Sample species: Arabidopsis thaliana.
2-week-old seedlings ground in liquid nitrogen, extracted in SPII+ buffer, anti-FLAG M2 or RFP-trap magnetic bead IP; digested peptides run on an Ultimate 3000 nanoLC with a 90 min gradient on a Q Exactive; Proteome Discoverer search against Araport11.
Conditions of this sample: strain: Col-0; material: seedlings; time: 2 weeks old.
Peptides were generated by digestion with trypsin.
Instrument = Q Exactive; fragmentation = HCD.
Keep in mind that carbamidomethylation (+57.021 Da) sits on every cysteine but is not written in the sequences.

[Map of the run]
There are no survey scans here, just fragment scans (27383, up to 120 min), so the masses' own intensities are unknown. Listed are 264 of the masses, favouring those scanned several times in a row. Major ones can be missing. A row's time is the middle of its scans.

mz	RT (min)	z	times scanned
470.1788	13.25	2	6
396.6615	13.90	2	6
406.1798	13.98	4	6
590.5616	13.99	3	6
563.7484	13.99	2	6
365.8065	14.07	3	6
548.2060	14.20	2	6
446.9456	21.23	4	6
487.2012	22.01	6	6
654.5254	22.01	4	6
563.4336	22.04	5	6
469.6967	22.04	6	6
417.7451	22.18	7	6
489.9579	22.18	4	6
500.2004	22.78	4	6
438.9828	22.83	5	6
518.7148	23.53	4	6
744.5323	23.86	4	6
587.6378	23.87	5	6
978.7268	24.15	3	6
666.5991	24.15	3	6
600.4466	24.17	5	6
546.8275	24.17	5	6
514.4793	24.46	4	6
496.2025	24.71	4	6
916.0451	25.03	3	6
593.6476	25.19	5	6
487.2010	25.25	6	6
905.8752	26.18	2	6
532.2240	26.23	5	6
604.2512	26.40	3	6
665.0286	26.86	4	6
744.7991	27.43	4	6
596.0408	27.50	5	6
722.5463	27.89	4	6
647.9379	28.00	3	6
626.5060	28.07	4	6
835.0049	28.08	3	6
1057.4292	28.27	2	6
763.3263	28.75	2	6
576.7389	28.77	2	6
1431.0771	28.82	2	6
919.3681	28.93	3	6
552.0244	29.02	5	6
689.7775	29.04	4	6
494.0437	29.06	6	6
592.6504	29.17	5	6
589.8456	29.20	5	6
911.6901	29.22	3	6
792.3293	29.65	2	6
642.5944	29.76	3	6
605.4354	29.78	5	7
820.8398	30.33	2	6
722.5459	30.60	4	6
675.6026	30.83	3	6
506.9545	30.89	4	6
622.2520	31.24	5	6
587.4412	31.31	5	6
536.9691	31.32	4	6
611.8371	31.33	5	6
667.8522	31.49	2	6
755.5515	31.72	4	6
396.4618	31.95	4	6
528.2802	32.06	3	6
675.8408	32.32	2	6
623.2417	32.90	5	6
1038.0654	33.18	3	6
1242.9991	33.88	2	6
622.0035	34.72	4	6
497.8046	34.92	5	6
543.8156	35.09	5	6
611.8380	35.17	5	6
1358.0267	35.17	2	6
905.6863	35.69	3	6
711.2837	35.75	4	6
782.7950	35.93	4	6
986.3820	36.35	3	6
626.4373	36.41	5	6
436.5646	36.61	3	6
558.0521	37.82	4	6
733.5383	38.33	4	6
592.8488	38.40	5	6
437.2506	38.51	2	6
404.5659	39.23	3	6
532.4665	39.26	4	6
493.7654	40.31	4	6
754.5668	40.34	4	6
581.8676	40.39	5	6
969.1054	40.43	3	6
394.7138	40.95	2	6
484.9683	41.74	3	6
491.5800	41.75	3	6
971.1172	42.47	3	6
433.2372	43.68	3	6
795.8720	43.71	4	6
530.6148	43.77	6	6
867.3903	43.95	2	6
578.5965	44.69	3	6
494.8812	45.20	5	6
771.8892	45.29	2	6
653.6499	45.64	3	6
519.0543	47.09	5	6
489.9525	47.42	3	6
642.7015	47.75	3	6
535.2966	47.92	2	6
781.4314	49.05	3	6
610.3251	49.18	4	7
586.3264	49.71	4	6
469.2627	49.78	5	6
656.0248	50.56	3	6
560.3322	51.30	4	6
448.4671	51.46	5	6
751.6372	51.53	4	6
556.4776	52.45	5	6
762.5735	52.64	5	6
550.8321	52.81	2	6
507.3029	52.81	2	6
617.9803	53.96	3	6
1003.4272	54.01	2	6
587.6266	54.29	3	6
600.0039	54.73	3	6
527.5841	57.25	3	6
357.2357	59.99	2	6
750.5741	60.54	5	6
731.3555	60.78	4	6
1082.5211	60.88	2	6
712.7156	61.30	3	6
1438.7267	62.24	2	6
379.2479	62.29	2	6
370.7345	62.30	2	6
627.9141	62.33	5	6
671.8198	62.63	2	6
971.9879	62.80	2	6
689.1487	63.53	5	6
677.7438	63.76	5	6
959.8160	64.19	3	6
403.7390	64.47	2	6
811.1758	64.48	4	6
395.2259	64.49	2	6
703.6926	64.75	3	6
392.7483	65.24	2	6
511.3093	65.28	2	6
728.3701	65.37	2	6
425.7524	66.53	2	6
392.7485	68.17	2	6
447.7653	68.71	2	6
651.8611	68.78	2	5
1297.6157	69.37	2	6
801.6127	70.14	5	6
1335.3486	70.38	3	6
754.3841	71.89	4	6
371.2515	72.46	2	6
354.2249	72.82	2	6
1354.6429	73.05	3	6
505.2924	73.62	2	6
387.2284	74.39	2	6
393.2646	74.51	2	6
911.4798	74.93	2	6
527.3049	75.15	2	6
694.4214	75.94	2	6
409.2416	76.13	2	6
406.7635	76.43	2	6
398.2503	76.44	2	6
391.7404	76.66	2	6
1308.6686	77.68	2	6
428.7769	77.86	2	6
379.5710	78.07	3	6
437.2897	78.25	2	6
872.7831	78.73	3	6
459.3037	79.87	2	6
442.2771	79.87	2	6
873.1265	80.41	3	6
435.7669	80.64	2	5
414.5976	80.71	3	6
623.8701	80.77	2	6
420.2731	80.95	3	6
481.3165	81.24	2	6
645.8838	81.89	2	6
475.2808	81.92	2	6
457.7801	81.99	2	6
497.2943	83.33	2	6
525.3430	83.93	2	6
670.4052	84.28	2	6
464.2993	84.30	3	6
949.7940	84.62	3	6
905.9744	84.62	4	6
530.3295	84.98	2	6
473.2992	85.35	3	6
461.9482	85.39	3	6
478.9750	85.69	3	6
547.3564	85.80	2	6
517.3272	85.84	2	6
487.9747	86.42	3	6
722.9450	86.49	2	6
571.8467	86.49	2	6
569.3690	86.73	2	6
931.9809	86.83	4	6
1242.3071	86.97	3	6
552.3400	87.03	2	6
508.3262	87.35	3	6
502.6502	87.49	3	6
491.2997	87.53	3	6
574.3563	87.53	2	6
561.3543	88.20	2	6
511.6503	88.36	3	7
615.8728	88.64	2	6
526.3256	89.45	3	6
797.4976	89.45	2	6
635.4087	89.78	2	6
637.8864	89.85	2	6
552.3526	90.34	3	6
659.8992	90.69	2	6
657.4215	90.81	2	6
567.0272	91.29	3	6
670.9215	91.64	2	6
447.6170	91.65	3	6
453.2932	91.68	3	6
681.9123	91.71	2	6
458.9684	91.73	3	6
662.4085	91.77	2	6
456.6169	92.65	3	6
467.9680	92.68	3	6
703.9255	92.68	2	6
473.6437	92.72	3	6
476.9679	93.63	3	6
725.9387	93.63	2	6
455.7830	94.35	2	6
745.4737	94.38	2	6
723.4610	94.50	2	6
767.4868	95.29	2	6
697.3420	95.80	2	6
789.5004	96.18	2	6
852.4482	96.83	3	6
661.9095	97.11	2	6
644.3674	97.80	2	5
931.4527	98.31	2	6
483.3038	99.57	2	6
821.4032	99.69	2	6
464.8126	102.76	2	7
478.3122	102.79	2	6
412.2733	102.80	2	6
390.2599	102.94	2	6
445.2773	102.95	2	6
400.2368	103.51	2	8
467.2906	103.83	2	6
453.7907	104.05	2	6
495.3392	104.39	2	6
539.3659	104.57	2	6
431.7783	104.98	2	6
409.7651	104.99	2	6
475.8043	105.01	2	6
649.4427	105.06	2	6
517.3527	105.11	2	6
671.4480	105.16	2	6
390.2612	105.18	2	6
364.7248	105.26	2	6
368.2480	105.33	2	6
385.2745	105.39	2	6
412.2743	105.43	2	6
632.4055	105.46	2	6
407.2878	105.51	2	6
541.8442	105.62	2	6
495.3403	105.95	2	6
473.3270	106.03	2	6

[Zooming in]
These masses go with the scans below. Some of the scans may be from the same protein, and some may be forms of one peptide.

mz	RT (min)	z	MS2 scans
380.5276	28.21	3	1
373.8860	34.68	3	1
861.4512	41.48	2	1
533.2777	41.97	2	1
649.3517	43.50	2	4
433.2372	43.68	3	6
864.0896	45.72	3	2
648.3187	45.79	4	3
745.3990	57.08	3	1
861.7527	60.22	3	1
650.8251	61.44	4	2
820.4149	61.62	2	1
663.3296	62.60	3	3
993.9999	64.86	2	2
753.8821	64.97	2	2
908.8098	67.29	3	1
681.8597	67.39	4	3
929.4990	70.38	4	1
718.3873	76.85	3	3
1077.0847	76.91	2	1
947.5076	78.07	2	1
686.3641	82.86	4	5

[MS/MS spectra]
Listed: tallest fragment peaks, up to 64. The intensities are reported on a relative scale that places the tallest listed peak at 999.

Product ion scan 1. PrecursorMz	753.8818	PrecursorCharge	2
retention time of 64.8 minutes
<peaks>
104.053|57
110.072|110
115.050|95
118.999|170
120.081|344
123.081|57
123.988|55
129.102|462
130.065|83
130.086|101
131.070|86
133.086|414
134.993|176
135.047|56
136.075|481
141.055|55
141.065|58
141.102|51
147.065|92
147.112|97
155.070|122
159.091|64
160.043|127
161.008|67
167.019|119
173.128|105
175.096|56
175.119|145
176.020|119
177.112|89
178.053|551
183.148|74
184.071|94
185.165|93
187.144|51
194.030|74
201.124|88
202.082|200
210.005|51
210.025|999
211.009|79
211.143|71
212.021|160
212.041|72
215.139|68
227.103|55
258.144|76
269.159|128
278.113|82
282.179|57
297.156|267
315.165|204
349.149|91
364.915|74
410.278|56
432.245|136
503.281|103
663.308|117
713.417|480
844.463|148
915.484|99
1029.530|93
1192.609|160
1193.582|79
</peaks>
Interpretation: (carb)-ASIYNAMPLAGVEK, probability 85% or anything else, probability 15%
Fragment ions: 136.08 is immonium Y; 713.42 is y7; 129.10 is y1-H2O; 297.16 is b3-H2O; 315.17 is b3; 202.08 is b2; 1192.61 is y11; 844.46 is y8; 432.25 is y4; 663.31 is b6; 503.28 is y5; 130.09 is y1-NH3; 915.48 is y9; 147.11 is y1; 115.05 is b1; 184.07 is b2-H2O; 1029.53 is y10; 349.15 is int. YNA; 258.14 is y2-H2O; 104.05 is immonium M; 282.18 is int. PLA

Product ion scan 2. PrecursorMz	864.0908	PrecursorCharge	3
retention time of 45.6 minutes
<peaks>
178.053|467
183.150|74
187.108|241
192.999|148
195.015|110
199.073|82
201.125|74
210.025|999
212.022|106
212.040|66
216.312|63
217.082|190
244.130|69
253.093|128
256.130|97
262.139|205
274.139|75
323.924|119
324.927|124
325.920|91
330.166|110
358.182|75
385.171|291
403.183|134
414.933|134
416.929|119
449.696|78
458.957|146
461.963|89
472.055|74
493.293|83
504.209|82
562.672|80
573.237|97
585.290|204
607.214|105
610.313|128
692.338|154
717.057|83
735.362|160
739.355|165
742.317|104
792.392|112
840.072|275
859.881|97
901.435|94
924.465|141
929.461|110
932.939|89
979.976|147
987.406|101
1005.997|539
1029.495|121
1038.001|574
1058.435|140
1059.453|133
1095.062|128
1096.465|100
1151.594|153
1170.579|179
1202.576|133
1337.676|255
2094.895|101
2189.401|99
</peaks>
Interpretation: SVSELPIM(ox)HQDWLNGKEFKCR, probability 98%
Fragment ions: 1038.00 is y16 2+; 1006.00 is y16-CH4SO 2+; 385.17 is b4-H2O; 1337.68 is y10; 187.11 is b2; 1170.58 is y19-CH4SO 2+; 739.36 is y5; 1151.59 is y9; 924.47 is y7; 403.18 is b4; 1202.58 is y19 2+; 610.31 is y4; 1029.50 is y16-NH3 2+; 330.17 is int. SEL; 256.13 is b3-H2O; 932.94 is y14 2+; 358.18 is int. PIM(ox); 274.14 is b3

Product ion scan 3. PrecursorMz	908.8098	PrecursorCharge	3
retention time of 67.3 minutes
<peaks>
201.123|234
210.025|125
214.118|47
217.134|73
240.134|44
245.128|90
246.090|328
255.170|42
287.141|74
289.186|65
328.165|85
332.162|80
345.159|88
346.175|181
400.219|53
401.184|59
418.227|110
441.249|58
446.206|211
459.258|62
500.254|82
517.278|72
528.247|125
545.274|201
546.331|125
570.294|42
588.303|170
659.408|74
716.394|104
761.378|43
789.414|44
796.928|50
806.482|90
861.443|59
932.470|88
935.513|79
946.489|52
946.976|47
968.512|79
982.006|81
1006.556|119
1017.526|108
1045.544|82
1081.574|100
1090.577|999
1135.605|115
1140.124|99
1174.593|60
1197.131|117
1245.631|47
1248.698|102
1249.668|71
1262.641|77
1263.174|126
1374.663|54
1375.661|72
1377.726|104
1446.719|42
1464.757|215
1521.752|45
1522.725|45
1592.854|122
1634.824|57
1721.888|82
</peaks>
Interpretation: SLMNVPFTLEKSELEAEFIKEAAK, probability 99%
Fragment ions: 1090.58 is y19 2+; 246.09 is int. MN; 201.12 is b2; 1464.76 is y13; 446.21 is b4; 545.27 is b5; 346.18 is int. PFT; 588.30 is int. PFTLE; 546.33 is y5; 528.25 is b5-NH3; 1592.85 is y14; 1006.56 is y9; 1197.13 is y21 2+; 1135.61 is y10; 418.23 is y4; 716.39 is int. PFTLEK; 1377.73 is y12; 1248.70 is y11; 1081.57 is y19-H2O 2+; 1140.12 is y20 2+; 806.48 is y7; 245.13 is int. PF; 345.16 is int. MNV; 328.17 is int. PFT-H2O; 1721.89 is y15; 332.16 is b3; 935.51 is y8; 968.51 is y17 2+; 1262.64 is y22 2+; 659.41 is y6; 217.13 is int. PF-CO; 517.28 is a5; 289.19 is y3; 459.26 is y8-H2O 2+; 861.44 is y15 2+; 400.22 is y4-H2O; 796.93 is y14 2+; 214.12 is int. NV; 1245.63 is b22-NH3 2+; 1446.72 is y13-H2O

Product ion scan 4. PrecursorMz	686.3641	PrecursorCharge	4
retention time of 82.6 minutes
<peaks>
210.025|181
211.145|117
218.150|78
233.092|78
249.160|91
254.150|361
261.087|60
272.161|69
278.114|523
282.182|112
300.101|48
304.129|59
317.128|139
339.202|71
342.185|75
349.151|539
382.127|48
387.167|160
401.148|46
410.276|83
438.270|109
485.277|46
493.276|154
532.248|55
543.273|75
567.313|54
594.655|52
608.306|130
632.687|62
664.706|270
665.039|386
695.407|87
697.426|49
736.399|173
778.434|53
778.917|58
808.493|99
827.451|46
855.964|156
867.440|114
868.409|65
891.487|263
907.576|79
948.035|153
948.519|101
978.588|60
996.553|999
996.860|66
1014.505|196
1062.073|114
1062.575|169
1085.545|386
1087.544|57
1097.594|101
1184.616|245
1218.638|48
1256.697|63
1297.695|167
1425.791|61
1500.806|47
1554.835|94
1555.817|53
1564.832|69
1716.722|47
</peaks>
Interpretation: ASIYNAMPLAGVEKLVAFMKDFQAK, probability 99%
Fragment ions: 996.55 is y18 2+; 349.15 is int. YNA; 278.11 is int. YN; 1085.55 is y9; 665.04 is y18 3+ isotope; 254.15 is b3-H2O; 664.71 is y18 3+; 891.49 is y16 2+; 1184.62 is y10; 1014.51 is y8; 736.40 is y6; 1062.58 is y19 2+ isotope; 1297.70 is y11; 855.96 is y15 2+; 493.28 is y4; 948.04 is y17 2+; 317.13 is int. NAM; 608.31 is y5; 211.15 is int. PL; 1062.07 is y19 2+; 867.44 is y7; 282.18 is int. PLA; 438.27 is int. PLAGV; 1097.59 is y20 2+; 1554.84 is y13; 218.15 is y2; 543.27 is y9 2+; 342.19 is int. MPL; 339.20 is int. PLAG; 272.16 is b3; 1425.79 is y12; 532.25 is b5-NH3; 567.31 is int. PLAGVE; 594.66 is y16 3+; 827.45 is y14 2+

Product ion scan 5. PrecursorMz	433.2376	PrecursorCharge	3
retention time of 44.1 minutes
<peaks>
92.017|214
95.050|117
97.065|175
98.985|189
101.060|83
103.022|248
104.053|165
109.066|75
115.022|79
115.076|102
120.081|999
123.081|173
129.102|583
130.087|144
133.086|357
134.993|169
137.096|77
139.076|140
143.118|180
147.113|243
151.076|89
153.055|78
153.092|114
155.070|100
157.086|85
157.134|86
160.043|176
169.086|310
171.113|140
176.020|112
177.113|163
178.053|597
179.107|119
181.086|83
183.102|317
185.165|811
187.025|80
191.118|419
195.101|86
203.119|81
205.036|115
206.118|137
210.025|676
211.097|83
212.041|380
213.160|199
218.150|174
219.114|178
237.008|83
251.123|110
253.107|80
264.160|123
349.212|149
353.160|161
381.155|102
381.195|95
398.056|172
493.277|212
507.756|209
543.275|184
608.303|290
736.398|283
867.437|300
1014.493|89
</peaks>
Compared with scan 4, this peptide measures about 1444.74 Da lighter. Shared peaks include scan 4's y2, y4, y5, y6, y7 and y9 2+.
Interpretation: LVAFMKDFQAK, probability 99%
Fragment ions: 120.08 is immonium F; 185.17 is a2; 129.10 is y1-H2O; 867.44 is y7; 608.30 is y5; 736.40 is y6; 147.11 is y1; 493.28 is y4; 507.76 is y8 2+; 213.16 is b2; 543.28 is y9 2+; 218.15 is y2; 104.05 is immonium M; 130.09 is y1-NH3

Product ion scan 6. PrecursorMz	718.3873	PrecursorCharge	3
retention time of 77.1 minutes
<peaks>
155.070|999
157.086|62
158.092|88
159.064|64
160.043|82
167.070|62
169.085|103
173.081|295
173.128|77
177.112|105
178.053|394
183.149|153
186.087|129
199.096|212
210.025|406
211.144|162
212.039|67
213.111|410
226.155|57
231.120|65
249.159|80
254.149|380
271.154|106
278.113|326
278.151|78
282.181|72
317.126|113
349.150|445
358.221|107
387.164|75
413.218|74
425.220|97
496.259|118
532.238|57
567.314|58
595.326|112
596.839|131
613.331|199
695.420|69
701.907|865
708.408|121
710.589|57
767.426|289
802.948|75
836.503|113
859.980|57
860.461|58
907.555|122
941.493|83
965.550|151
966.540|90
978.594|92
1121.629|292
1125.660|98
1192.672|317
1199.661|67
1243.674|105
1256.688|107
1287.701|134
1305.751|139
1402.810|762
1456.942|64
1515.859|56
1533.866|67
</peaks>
Relative to scan 4, this peptide measures about 589.29 Da lighter. Shifted by that mass: that scan's y7 to 278.15 (y2 here), y8 to 425.22 (y3 here), y9 to 496.26 (y4 here), y10 to 595.33 (y5 here), y11 to 708.41 (y6 here).
Interpretation: ASIYNAMPLAGVEKLVAFMK, probability 99%
Fragment ions: 701.91 is y13 2+; 1402.81 is y13; 349.15 is int. YNA; 213.11 is y3 2+; 254.15 is b3-H2O; 278.11 is int. YN; 1192.67 is y11; 1121.63 is y10; 767.43 is y14 2+; 211.14 is int. PL; 183.15 is int. PL-CO; 965.55 is y8; 1305.75 is y12; 596.84 is y11 2+; 186.09 is int. NA; 708.41 is y6; 496.26 is y4; 317.13 is int. NAM; 836.50 is y7; 595.33 is y5; 425.22 is y3; 158.09 is int. NA-CO; 941.49 is y17 2+; 278.15 is y2; 802.95 is y15 2+; 413.22 is int. AMPL; 282.18 is int. PLA; 1533.87 is y14; 567.31 is int. PLAGVE; 532.24 is b5-NH3; 859.98 is y16 2+; 1515.86 is y14-H2O

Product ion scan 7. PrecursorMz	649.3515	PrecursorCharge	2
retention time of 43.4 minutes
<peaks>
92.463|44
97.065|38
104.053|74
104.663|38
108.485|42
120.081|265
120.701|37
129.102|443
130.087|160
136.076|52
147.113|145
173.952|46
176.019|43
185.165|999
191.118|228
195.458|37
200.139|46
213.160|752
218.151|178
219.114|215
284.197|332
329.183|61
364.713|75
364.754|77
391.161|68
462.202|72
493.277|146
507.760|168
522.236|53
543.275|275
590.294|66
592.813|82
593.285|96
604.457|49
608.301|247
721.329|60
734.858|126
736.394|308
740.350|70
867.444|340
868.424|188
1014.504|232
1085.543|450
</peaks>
Same neutral mass as scan 5, at another charge. The peaks in common include scan 5's y1, y2, y4, y5, y6, y7, y8 2+ and y9 2+.
Interpretation: LVAFMKDFQAK, probability 99%
Fragment ions: 185.17 is a2; 213.16 is b2; 1085.54 is y9; 129.10 is y1-H2O; 867.44 is y7; 284.20 is b3; 736.39 is y6; 543.28 is y9 2+; 120.08 is immonium F; 608.30 is y5; 1014.50 is y8; 191.12 is int. AF-CO; 219.11 is int. AF; 218.15 is y2; 507.76 is y8 2+; 130.09 is y1-NH3; 493.28 is y4; 147.11 is y1; 592.81 is y10 2+; 104.05 is immonium M; 391.16 is int. DFQ; 590.29 is y5-H2O; 329.18 is y3-NH3; 522.24 is int. FMKD; 200.14 is y2-H2O

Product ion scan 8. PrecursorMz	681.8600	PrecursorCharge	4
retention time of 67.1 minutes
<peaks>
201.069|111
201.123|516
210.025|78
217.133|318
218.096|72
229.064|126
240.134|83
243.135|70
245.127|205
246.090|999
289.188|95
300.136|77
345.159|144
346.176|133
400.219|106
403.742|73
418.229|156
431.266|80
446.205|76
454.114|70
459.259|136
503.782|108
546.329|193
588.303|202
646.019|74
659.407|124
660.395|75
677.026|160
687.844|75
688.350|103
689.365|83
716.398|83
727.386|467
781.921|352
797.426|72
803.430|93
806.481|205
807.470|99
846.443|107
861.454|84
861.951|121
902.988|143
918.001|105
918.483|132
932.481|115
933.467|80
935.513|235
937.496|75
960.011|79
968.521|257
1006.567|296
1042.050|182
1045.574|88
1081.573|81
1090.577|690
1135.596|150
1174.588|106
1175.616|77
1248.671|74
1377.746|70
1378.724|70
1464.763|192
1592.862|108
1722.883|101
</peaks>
Same neutral mass as scan 3, at another charge and at about the same time. Shared peaks include that scan's y10, y11, y12, y13, y14, y15 2+, y17 2+ and y19 2+.
Interpretation: SLMNVPFTLEKSELEAEFIKEAAK, probability 99%
Fragment ions: 246.09 is int. MN; 1090.58 is y19 2+; 201.12 is b2; 727.39 is y19 3+; 217.13 is int. PF-CO; 1006.57 is y9; 968.52 is y17 2+; 935.51 is y8; 806.48 is y7; 245.13 is int. PF; 588.30 is int. PFTLE; 546.33 is y5; 1464.76 is y13; 1042.05 is y18 2+; 418.23 is y4; 1135.60 is y10; 345.16 is int. MNV; 459.26 is y8-H2O 2+; 346.18 is int. PFT; 918.48 is y8-NH3; 659.41 is y6; 861.95 is y15 2+ isotope; 1592.86 is y14; 503.78 is y9 2+; 400.22 is y4-H2O; 918.00 is y16 2+; 289.19 is y3; 861.45 is y15 2+; 689.37 is y12 2+; 716.40 is int. PFTLEK; 1081.57 is y19-H2O 2+; 960.01 is y17-NH3 2+; 446.21 is b4; 1248.67 is y11; 646.02 is y17 3+; 403.74 is y7 2+; 218.10 is int. MN-CO; 243.14 is int. LE; 1377.75 is y12

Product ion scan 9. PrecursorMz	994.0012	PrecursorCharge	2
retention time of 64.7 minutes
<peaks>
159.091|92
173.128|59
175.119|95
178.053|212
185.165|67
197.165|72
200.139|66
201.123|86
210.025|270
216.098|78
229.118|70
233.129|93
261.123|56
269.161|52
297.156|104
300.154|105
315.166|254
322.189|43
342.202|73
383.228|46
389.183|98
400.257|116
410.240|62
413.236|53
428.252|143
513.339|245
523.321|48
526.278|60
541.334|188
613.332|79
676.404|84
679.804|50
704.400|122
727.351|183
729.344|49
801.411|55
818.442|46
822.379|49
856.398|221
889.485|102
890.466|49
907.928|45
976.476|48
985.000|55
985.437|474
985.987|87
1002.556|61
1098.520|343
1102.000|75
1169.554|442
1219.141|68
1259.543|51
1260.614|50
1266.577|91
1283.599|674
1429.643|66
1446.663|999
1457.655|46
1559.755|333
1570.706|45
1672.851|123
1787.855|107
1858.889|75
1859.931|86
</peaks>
Interpretation: KADLLYNAIEESNGFFR, probability 99%
Fragment ions: 1446.66 is y12; 1283.60 is y11; 985.44 is y8; 1169.55 is y10; 1098.52 is y9; 1559.76 is y13; 315.17 is b3; 513.34 is a5; 856.40 is y7; 541.33 is b5; 727.35 is y6; 428.25 is b4; 1672.85 is y14; 704.40 is b6; 400.26 is a4; 1787.86 is y15; 300.15 is int. ADL; 297.16 is b3-H2O; 889.49 is b8; 175.12 is y1; 1266.58 is y11-NH3; 201.12 is int. DL-CO; 676.40 is a6; 1858.89 is y16; 342.20 is int. DLL; 229.12 is int. DL; 1429.64 is y12-NH3; 200.14 is b2; 410.24 is b4-H2O; 1002.56 is b9; 526.28 is y4; 985.00 is precursor-H2O 2+; 801.41 is b7-NH3; 413.24 is int. ADLL; 523.32 is b5-H2O; 818.44 is b7; 322.19 is y2

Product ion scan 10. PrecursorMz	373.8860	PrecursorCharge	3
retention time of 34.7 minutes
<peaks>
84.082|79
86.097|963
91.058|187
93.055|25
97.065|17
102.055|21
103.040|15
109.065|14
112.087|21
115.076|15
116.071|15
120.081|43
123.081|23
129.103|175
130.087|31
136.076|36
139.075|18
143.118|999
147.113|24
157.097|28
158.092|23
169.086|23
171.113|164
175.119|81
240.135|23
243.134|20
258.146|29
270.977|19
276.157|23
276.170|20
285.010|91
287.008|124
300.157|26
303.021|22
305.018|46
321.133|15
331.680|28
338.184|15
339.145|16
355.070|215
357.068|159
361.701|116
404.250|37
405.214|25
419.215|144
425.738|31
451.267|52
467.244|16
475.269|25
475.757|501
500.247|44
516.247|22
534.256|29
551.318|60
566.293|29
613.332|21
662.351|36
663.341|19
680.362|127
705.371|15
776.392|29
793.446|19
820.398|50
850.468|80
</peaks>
Interpretation: AVRLTGIFDK, probability 30% or anything else, probability 70%
Fragment ions: 143.12 is a2; 86.10 is immonium L/I; 129.10 is y1-H2O; 171.11 is b2; 680.36 is y6; 84.08 is immonium K-NH3; 120.08 is immonium F; 662.35 is y6-H2O; 130.09 is y1-NH3; 331.68 is y6-H2O 2+; 147.11 is y1; 112.09 is immonium R-NH3; 793.45 is y7; 663.34 is y6-NH3

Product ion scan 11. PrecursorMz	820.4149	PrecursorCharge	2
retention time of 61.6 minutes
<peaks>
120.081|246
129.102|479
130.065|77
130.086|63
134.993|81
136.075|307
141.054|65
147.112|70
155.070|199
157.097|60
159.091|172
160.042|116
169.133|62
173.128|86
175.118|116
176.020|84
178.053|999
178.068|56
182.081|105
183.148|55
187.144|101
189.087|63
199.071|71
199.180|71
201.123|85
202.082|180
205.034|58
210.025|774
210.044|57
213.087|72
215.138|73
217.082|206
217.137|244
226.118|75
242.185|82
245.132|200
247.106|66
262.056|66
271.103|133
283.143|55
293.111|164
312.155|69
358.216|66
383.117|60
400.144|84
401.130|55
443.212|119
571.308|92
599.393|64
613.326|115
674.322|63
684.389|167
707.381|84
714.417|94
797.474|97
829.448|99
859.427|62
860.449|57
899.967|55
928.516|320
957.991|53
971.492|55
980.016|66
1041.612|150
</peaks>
Interpretation: MILKIDDVISNSEY, probability 99%
Fragment ions: 928.52 is b8; 136.08 is immonium Y; 217.14 is a2; 245.13 is b2; 293.11 is y2-H2O; 443.21 is int. IDDV; 613.33 is b11-NH3 2+; 182.08 is y1; 829.45 is b7; 714.42 is b6; 358.22 is b3; 599.39 is b5

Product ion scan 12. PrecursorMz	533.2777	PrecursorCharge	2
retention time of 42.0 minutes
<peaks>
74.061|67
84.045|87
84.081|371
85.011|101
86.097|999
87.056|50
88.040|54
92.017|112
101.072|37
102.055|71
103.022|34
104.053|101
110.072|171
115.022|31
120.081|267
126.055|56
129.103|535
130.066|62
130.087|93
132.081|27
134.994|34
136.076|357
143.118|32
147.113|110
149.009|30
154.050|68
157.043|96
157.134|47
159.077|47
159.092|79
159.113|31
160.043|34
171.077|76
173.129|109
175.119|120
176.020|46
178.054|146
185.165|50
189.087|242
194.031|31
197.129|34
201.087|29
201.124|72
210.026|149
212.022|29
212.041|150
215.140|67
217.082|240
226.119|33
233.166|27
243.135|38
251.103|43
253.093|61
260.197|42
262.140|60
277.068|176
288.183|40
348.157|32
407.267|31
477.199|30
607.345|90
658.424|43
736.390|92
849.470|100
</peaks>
Interpretation: SELEAEFIK, probability 99%
Fragment ions: 86.10 is immonium L/I; 129.10 is y1-H2O; 84.08 is immonium K-NH3; 120.08 is immonium F; 189.09 is a2; 217.08 is b2; 147.11 is y1; 849.47 is y7; 130.09 is y1-NH3; 736.39 is y6; 607.35 is y5; 84.05 is immonium E-H2O; 102.06 is immonium E; 260.20 is y2; 348.16 is int. AEF; 407.27 is y3; 477.20 is int. EAEF

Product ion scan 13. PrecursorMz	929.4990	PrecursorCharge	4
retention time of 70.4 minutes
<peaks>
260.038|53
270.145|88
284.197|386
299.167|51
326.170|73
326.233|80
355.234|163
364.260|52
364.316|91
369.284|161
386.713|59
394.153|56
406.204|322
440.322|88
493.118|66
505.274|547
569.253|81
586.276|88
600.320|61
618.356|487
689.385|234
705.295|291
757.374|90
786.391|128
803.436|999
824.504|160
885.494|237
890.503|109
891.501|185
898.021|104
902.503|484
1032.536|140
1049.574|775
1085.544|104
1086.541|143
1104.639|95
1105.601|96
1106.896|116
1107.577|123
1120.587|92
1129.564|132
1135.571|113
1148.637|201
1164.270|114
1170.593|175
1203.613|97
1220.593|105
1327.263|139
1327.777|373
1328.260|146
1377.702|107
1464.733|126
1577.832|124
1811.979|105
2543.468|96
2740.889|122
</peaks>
Interpretation: LIGLAGETNIQGEEQKKLDVLSNDVFVNALVSSGR via the M+1 peak, probability 80% or anything else, probability 20%
Fragment ions: 803.44 is y8; 1049.57 is y10; 505.27 is y5; 618.36 is y6; 902.50 is y9; 284.20 is b3; 406.20 is y4; 689.39 is y7; 1148.64 is y11; 355.23 is int. IGLA; 1032.54 is y10-NH3; 1464.73 is y14; 1577.83 is y15; 1377.70 is y13

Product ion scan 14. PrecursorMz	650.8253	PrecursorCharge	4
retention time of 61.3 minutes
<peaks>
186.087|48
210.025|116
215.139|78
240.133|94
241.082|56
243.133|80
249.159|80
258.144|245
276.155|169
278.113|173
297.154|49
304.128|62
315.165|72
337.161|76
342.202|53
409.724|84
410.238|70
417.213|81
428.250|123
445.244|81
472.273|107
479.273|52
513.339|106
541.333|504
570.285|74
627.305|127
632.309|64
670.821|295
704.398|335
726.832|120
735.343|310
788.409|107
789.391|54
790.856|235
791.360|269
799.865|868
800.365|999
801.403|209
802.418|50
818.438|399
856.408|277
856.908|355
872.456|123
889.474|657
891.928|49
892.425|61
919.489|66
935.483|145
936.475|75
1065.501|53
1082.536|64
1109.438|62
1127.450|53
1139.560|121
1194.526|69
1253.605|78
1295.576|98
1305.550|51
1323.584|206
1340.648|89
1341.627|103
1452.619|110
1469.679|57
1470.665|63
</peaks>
Compared with scan 9, the neutral mass is about 613.28 Da heavier. Shared peaks include that scan's b3, b4, b5, b6, b7 and b8. Moved by the same mass: that scan's y1 to 788.41 (y6 here), y2 to 935.48 (y7 here), y4 to 1139.56 (y9 here), y6 to 1340.65 (y11 here), y7 to 1469.68 (y12 here).
Interpretation: KADLLYNAIEESNGFFRCPVEK, probability 99%
Fragment ions: 800.37 is y13 2+ isotope; 799.87 is y13 2+; 889.47 is b8; 541.33 is b5; 818.44 is b7; 856.91 is y14 2+ isotope; 704.40 is b6; 735.34 is y12 2+; 670.82 is y11 2+; 856.41 is y14 2+; 791.36 is y13-NH3 2+; 258.14 is y2-H2O; 790.86 is y13-H2O 2+; 801.40 is b7-NH3; 278.11 is int. YN; 276.16 is y2; 935.48 is y7; 627.31 is y10 2+; 872.46 is b8-NH3; 428.25 is b4; 1139.56 is y9; 726.83 is y12-NH3 2+; 472.27 is y4; 788.41 is y6; 513.34 is a5; 1340.65 is y11; 409.72 is b7 2+; 445.24 is b8 2+; 243.13 is int. IE; 215.14 is int. IE-CO; 1253.61 is y10; 570.29 is y9 2+; 315.17 is b3; 410.24 is b4-H2O; 632.31 is y5; 1082.54 is y8; 892.43 is y15 2+ isotope; 1469.68 is y12; 342.20 is int. DLL; 891.93 is y15 2+; 297.15 is b3-H2O; 186.09 is int. NA

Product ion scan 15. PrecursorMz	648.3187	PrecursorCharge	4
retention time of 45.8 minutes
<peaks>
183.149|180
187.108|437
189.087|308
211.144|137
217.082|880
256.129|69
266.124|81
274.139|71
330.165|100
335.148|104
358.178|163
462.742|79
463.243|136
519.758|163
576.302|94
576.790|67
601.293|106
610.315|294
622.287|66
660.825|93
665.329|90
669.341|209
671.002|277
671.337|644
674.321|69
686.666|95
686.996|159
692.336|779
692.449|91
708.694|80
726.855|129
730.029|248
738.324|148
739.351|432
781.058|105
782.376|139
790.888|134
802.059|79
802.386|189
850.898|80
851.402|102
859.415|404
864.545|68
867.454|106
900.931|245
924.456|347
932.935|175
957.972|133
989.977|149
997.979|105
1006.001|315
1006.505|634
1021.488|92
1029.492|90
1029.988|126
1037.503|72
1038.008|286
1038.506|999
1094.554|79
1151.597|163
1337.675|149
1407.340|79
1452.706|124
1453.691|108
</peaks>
The same neutral mass as scan 2, in a different charge state and at about the same time. Shared peaks include that scan's b3, y4, y5, y7, y9, y10, y14 2+ and y16 2+.
Interpretation: SVSELPIM(ox)HQDWLNGKEFKCR, probability 99%
Fragment ions: 1038.51 is y8; 217.08 is int. SE; 692.34 is y16 3+; 1006.51 is y16-CH4SO 2+ isotope; 187.11 is b2; 739.35 is y5; 859.42 is y13 2+; 924.46 is y7; 1006.00 is y16-CH4SO 2+; 189.09 is int. SE-CO; 610.32 is y4; 1038.01 is y16 2+; 730.03 is y17 3+; 900.93 is y14-CH4SO 2+; 669.34 is y10 2+; 183.15 is int. LP-CO; 932.94 is y14 2+; 358.18 is int. PIM(ox); 519.76 is y8 2+; 1151.60 is y9; 1337.68 is y10; 738.32 is int. PIM(ox)HQD; 782.38 is y12-NH3 2+; 211.14 is int. LP; 463.24 is y3; 790.89 is y12 2+; 726.86 is y11 2+; 1029.99 is y16-NH3 2+ isotope; 1452.71 is y11; 867.45 is y6; 335.15 is y2; 851.40 is y13-NH3 2+ isotope; 330.17 is int. SEL; 576.30 is y9 2+; 660.83 is y10-NH3 2+; 1021.49 is y8-NH3; 1029.49 is y16-NH3 2+; 266.12 is int. HQ; 850.90 is y13-NH3 2+; 462.74 is y7 2+; 802.06 is y19 3+; 1094.55 is y17 2+; 274.14 is b3; 256.13 is b3-H2O; 622.29 is y14 3+

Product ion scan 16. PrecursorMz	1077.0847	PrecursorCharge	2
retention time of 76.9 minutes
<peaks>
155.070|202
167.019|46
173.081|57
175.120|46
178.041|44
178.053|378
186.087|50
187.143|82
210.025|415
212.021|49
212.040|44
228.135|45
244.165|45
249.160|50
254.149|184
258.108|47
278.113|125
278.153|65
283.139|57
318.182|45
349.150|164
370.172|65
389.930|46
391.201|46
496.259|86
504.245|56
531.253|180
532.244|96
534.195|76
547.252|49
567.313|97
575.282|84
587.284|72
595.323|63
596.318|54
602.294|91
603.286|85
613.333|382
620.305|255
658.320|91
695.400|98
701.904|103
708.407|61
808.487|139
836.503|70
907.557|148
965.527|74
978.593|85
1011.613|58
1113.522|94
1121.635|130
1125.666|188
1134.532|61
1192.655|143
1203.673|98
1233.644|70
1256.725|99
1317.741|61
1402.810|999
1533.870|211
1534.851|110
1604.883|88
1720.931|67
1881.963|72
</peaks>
The same neutral mass as scan 6, in a different charge state and at about the same time. Shared peaks include scan 6's y5, y6, y7, y10, y11, y13, y13 2+ and y14.
Interpretation: ASIYNAMPLAGVEKLVAFMK, probability 90%
Fragment ions: 1402.81 is y13; 620.31 is b6; 1533.87 is y14; 254.15 is b3-H2O; 531.25 is b5-H2O; 349.15 is int. YNA; 1192.66 is y11; 1121.64 is y10; 278.11 is int. YN; 701.90 is y13 2+; 567.31 is int. PLAGVE; 532.24 is b5-NH3; 602.29 is b6-H2O; 1604.88 is y15; 496.26 is y4; 603.29 is b6-NH3; 1881.96 is y17; 836.50 is y7; 278.15 is y2; 595.32 is y5; 708.41 is y6; 186.09 is int. NA; 228.14 is int. AGV; 318.18 is int. VAF; 244.17 is a3

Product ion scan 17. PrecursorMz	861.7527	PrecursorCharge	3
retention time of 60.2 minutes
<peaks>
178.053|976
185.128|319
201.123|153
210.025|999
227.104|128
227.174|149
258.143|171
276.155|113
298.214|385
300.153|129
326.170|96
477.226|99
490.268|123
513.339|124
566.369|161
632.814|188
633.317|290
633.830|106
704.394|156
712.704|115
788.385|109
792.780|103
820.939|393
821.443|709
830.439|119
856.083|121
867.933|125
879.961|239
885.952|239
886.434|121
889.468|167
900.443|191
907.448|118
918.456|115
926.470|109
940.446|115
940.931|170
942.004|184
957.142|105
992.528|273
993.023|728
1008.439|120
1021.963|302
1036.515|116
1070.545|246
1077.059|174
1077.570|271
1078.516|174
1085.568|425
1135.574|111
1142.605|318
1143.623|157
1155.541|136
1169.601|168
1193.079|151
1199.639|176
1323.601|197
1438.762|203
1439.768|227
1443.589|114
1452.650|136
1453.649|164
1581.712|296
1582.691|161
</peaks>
Interpretation: KADLLYNAIEESN(-nh3)GFFRCPVEK, probability 30% or anything else, probability 70%
Fragment ions: 1021.96 is y17 2+; 1581.71 is y13; 1323.60 is y11; 1078.52 is y18 2+; 258.14 is y2-H2O; 889.47 is b8; 1453.65 is y12 isotope; 704.39 is b6; 1452.65 is y12; 856.08 is precursor-NH3 3+; 940.45 is y16 2+; 918.46 is y7-NH3; 276.16 is y2

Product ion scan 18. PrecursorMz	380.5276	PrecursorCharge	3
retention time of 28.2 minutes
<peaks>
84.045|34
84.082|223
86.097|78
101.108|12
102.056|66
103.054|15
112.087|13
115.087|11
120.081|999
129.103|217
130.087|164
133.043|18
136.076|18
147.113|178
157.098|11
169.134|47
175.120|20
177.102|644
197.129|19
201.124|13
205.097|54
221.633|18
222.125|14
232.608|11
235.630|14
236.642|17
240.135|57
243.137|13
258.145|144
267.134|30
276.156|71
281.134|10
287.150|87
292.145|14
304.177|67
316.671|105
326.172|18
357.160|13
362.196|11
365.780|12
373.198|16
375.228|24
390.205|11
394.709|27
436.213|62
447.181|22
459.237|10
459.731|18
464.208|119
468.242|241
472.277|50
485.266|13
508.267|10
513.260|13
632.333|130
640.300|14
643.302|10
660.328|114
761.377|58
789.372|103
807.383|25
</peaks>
Interpretation: GFFRCPVEK, probability 99%
Fragment ions: 120.08 is immonium F; 177.10 is a2; 468.24 is y7 2+; 84.08 is immonium K-NH3; 129.10 is y1-H2O; 147.11 is y1; 130.09 is y1-NH3; 258.15 is y2-H2O; 464.21 is int. FRC; 276.16 is y2; 304.18 is int. FR; 102.06 is immonium E; 205.10 is b2; 472.28 is y4; 169.13 is int. PV-CO; 84.05 is immonium E-H2O; 394.71 is y6 2+; 375.23 is y3; 197.13 is int. PV; 459.73 is y7-NH3 2+; 326.17 is int. PVE; 133.04 is immonium C(cam); 236.64 is y4 2+; 357.16 is int. CPV; 513.26 is int. RCPV; 112.09 is immonium R-NH3; 101.11 is immonium K; 508.27 is b4; 459.24 is y7-H2O 2+

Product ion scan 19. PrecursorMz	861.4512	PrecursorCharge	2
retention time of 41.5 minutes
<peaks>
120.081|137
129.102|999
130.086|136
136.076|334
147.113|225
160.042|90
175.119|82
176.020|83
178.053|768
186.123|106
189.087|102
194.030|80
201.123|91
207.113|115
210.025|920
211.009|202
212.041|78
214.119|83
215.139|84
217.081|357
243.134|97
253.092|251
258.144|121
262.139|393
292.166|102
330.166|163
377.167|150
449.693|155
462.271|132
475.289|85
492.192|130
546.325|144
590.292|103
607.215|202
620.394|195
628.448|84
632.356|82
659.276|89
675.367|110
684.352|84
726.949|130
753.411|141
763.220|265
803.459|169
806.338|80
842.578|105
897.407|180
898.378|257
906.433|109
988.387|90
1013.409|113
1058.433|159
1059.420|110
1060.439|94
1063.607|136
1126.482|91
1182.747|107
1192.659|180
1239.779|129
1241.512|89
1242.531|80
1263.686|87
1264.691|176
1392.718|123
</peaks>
Against scan 12, this peptide measures about 656.35 Da heavier. Recurring here: scan 12's b2 and y1. Shifted by that mass: scan 12's y3 to 1063.61 (y9 here), y5 to 1263.69 (y11 here), y6 to 1392.72 (y12 here).
Interpretation: SELEAEFIKEAAKEK, probability 99%
Fragment ions: 129.10 is y1-H2O; 217.08 is b2; 147.11 is y1; 1192.66 is y10; 803.46 is y7; 330.17 is b3; 546.33 is y5; 753.41 is y13 2+; 120.08 is immonium F; 1063.61 is y9; 130.09 is y1-NH3; 1392.72 is y12; 258.14 is y2-H2O; 675.37 is y6; 189.09 is a2; 659.28 is b6; 1263.69 is y11; 475.29 is y4; 632.36 is y11 2+

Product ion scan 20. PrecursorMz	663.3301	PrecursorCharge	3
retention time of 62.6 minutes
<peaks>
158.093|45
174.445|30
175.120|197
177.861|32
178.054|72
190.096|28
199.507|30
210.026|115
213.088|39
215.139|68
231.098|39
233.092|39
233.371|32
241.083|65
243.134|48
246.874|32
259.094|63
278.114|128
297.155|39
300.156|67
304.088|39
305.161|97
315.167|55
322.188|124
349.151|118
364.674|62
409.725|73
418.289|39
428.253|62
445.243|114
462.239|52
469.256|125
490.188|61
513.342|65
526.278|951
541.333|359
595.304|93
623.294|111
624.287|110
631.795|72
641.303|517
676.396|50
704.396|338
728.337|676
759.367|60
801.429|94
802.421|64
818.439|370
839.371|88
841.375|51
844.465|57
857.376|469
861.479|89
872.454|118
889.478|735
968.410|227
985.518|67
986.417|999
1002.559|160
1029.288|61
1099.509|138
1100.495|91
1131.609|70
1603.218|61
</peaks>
Compared with scan 9, this peptide measures about 0.98 Da heavier. Recurring here: that scan's b5, b6, b7, b8, b9, y1, y2 and y4. Shifted by that mass: scan 9's y6 to 728.34, y7 to 857.38, y8 to 986.42, y9 to 1099.51.
Interpretation: KADLLYNAIEESN(deam)GFFR, probability 99%
Fragment ions: 986.42 is y8; 526.28 is y4; 889.48 is b8; 728.34 is y6; 641.30 is y5; 857.38 is y7; 818.44 is b7; 541.33 is b5; 704.40 is b6; 968.41 is y8-H2O; 175.12 is y1; 1002.56 is b9; 1099.51 is y9; 278.11 is int. YN; 469.26 is y3; 322.19 is y2; 349.15 is int. YNA; 872.45 is b8-NH3; 445.24 is b8 2+; 624.29 is y5-NH3; 305.16 is y2-NH3; 801.43 is b7-NH3; 861.48 is a8; 839.37 is y7-H2O; 409.73 is b7 2+; 1131.61 is b10; 215.14 is int. IE-CO; 985.52 is b9-NH3; 300.16 is int. ADL; 241.08 is int. EE-H2O; 513.34 is a5; 259.09 is int. EE; 364.67 is y6 2+; 428.25 is b4; 315.17 is b3; 462.24 is int. LYNA; 243.13 is int. IE; 158.09 is y1-NH3; 231.10 is int. EE-CO; 297.16 is b3-H2O

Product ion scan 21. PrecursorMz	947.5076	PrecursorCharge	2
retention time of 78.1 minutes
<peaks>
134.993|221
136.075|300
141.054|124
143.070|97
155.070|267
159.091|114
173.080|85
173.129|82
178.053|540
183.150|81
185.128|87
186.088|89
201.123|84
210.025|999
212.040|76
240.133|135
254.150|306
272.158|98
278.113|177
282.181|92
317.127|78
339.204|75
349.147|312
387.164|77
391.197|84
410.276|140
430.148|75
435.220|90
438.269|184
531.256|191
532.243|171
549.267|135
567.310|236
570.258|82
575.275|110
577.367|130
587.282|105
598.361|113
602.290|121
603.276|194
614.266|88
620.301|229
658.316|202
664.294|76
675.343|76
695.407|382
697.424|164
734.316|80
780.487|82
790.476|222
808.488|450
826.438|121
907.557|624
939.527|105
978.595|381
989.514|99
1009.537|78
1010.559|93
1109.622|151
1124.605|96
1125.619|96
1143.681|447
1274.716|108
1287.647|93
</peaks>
Against scan 6, the neutral mass is about 259.14 Da lighter. Shifted by that mass: scan 6's y7 to 577.37 (y5 here), y13 to 1143.68 (y11 here), y14 to 1274.72 (y12 here).
Interpretation: ASIYNAMPLAGVEKLVAF, probability 90%
Fragment ions: 1143.68 is y11; 349.15 is int. YNA; 254.15 is b3-H2O; 136.08 is immonium Y; 567.31 is int. PLAGVE; 620.30 is b6; 603.28 is b6-NH3; 531.26 is b5-H2O; 438.27 is int. PLAGV; 532.24 is b5-NH3; 549.27 is b5; 577.37 is y5; 602.29 is b6-H2O; 1274.72 is y12; 272.16 is b3; 282.18 is int. PLA; 435.22 is b4; 391.20 is int. IYN; 734.32 is b7-NH3; 317.13 is int. NAM; 339.20 is int. PLAG

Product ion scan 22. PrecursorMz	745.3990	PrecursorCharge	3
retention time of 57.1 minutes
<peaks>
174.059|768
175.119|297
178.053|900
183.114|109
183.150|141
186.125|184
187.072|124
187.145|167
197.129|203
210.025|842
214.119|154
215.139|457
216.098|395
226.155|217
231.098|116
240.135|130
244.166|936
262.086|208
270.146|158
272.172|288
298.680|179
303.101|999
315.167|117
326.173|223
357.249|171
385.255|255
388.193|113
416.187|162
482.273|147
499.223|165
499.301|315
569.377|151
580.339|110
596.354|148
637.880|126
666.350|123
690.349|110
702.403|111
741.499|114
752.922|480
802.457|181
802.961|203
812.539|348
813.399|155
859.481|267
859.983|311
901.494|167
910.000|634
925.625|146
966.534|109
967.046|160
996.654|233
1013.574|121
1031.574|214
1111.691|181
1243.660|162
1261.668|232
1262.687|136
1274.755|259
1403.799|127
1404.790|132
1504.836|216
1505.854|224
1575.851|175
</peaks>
Interpretation: (ac)-MEITNVTEYDAIAKQKLPK, probability 99%
Fragment ions: 303.10 is b2; 244.17 is y2; 174.06 is b1; 910.00 is y16 2+; 752.92 is y13 2+; 215.14 is int. IT; 216.10 is int. TN; 812.54 is y7; 859.98 is y15 2+ isotope; 859.48 is y15 2+; 1274.76 is y11; 385.26 is int. KQK; 996.65 is y9; 226.16 is y2-H2O; 1504.84 is y13; 197.13 is int. IT-H2O; 802.96 is y14 2+ isotope; 186.13 is int. NV-CO; 1111.69 is y10; 802.46 is y14 2+; 357.25 is y3; 187.15 is int. IT-CO; 901.49 is y16-NH3 2+; 499.22 is b4-H2O; 416.19 is b3; 214.12 is int. NV; 925.63 is y8; 1404.79 is y12 isotope; 1403.80 is y12; 637.88 is y11 2+; 187.07 is int. DA; 315.17 is int. TNV; 231.10 is int. TE; 741.50 is y6; 388.19 is a3; 702.40 is y12 2+; 966.53 is y17 2+

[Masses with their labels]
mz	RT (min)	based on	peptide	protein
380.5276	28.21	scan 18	GFFRCPVEK	PSAT1 (or a close relative)
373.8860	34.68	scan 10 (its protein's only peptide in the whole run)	AVRLTGIFDK (only a guess)	hypothetical protein (A0A7G2ERK4), if the peptide is right (rests on one peptide)
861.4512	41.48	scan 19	SELEAEFIKEAAKEK	PSAT1 (or a close relative)
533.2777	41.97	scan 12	SELEAEFIK	PSAT1 (or a close relative)
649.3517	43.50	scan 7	LVAFMKDFQAK	PSAT1
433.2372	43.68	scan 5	LVAFMKDFQAK	PSAT1
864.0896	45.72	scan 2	SVSELPIM(ox)HQDWLNGKEFKCR	-
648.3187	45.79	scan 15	SVSELPIM(ox)HQDWLNGKEFKCR	-
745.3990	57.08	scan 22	(ac)-MEITNVTEYDAIAKQKLPK	GLO1
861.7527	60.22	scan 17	KADLLYNAIEESN(-nh3)GFFRCPVEK (only a guess)	PSAT1, if the peptide is right
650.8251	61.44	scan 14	KADLLYNAIEESNGFFRCPVEK	PSAT1
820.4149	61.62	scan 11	MILKIDDVISNSEY	CCT5
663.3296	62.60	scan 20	KADLLYNAIEESN(deam)GFFR	PSAT1
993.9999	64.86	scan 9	KADLLYNAIEESNGFFR	PSAT1
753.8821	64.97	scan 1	(carb)-ASIYNAMPLAGVEK	PSAT1 (or a close relative)
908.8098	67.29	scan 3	SLMNVPFTLEKSELEAEFIKEAAK	PSAT1 (or a close relative)
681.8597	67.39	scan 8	SLMNVPFTLEKSELEAEFIKEAAK	PSAT1 (or a close relative)
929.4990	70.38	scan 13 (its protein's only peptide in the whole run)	LIGLAGETNIQGEEQKKLDVLSNDVFVNALVSSGR via the M+1 peak (uncertain)	CYFBP, if the peptide is right (rests on one peptide)
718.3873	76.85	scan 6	ASIYNAMPLAGVEKLVAFMK	PSAT1 (or a close relative)
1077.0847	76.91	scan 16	ASIYNAMPLAGVEKLVAFMK	PSAT1 (or a close relative)
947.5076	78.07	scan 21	ASIYNAMPLAGVEKLVAF	PSAT1 (or a close relative)
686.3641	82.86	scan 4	ASIYNAMPLAGVEKLVAFMKDFQAK	PSAT1

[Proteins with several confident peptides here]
- Scans 1, 3, 4, 5, 6, 7, 8, 9, 12, 14, 16, 18, 19, 20 and 21: 11 peptides of Phosphoserine aminotransferase 1, chloroplastic (PSAT1, Q96255). These scans cover residues 339-360, 364-389 and 404-428 of its 430 residues. 7 of the peptides could also come from a close relative. Scan 17 may belong here too.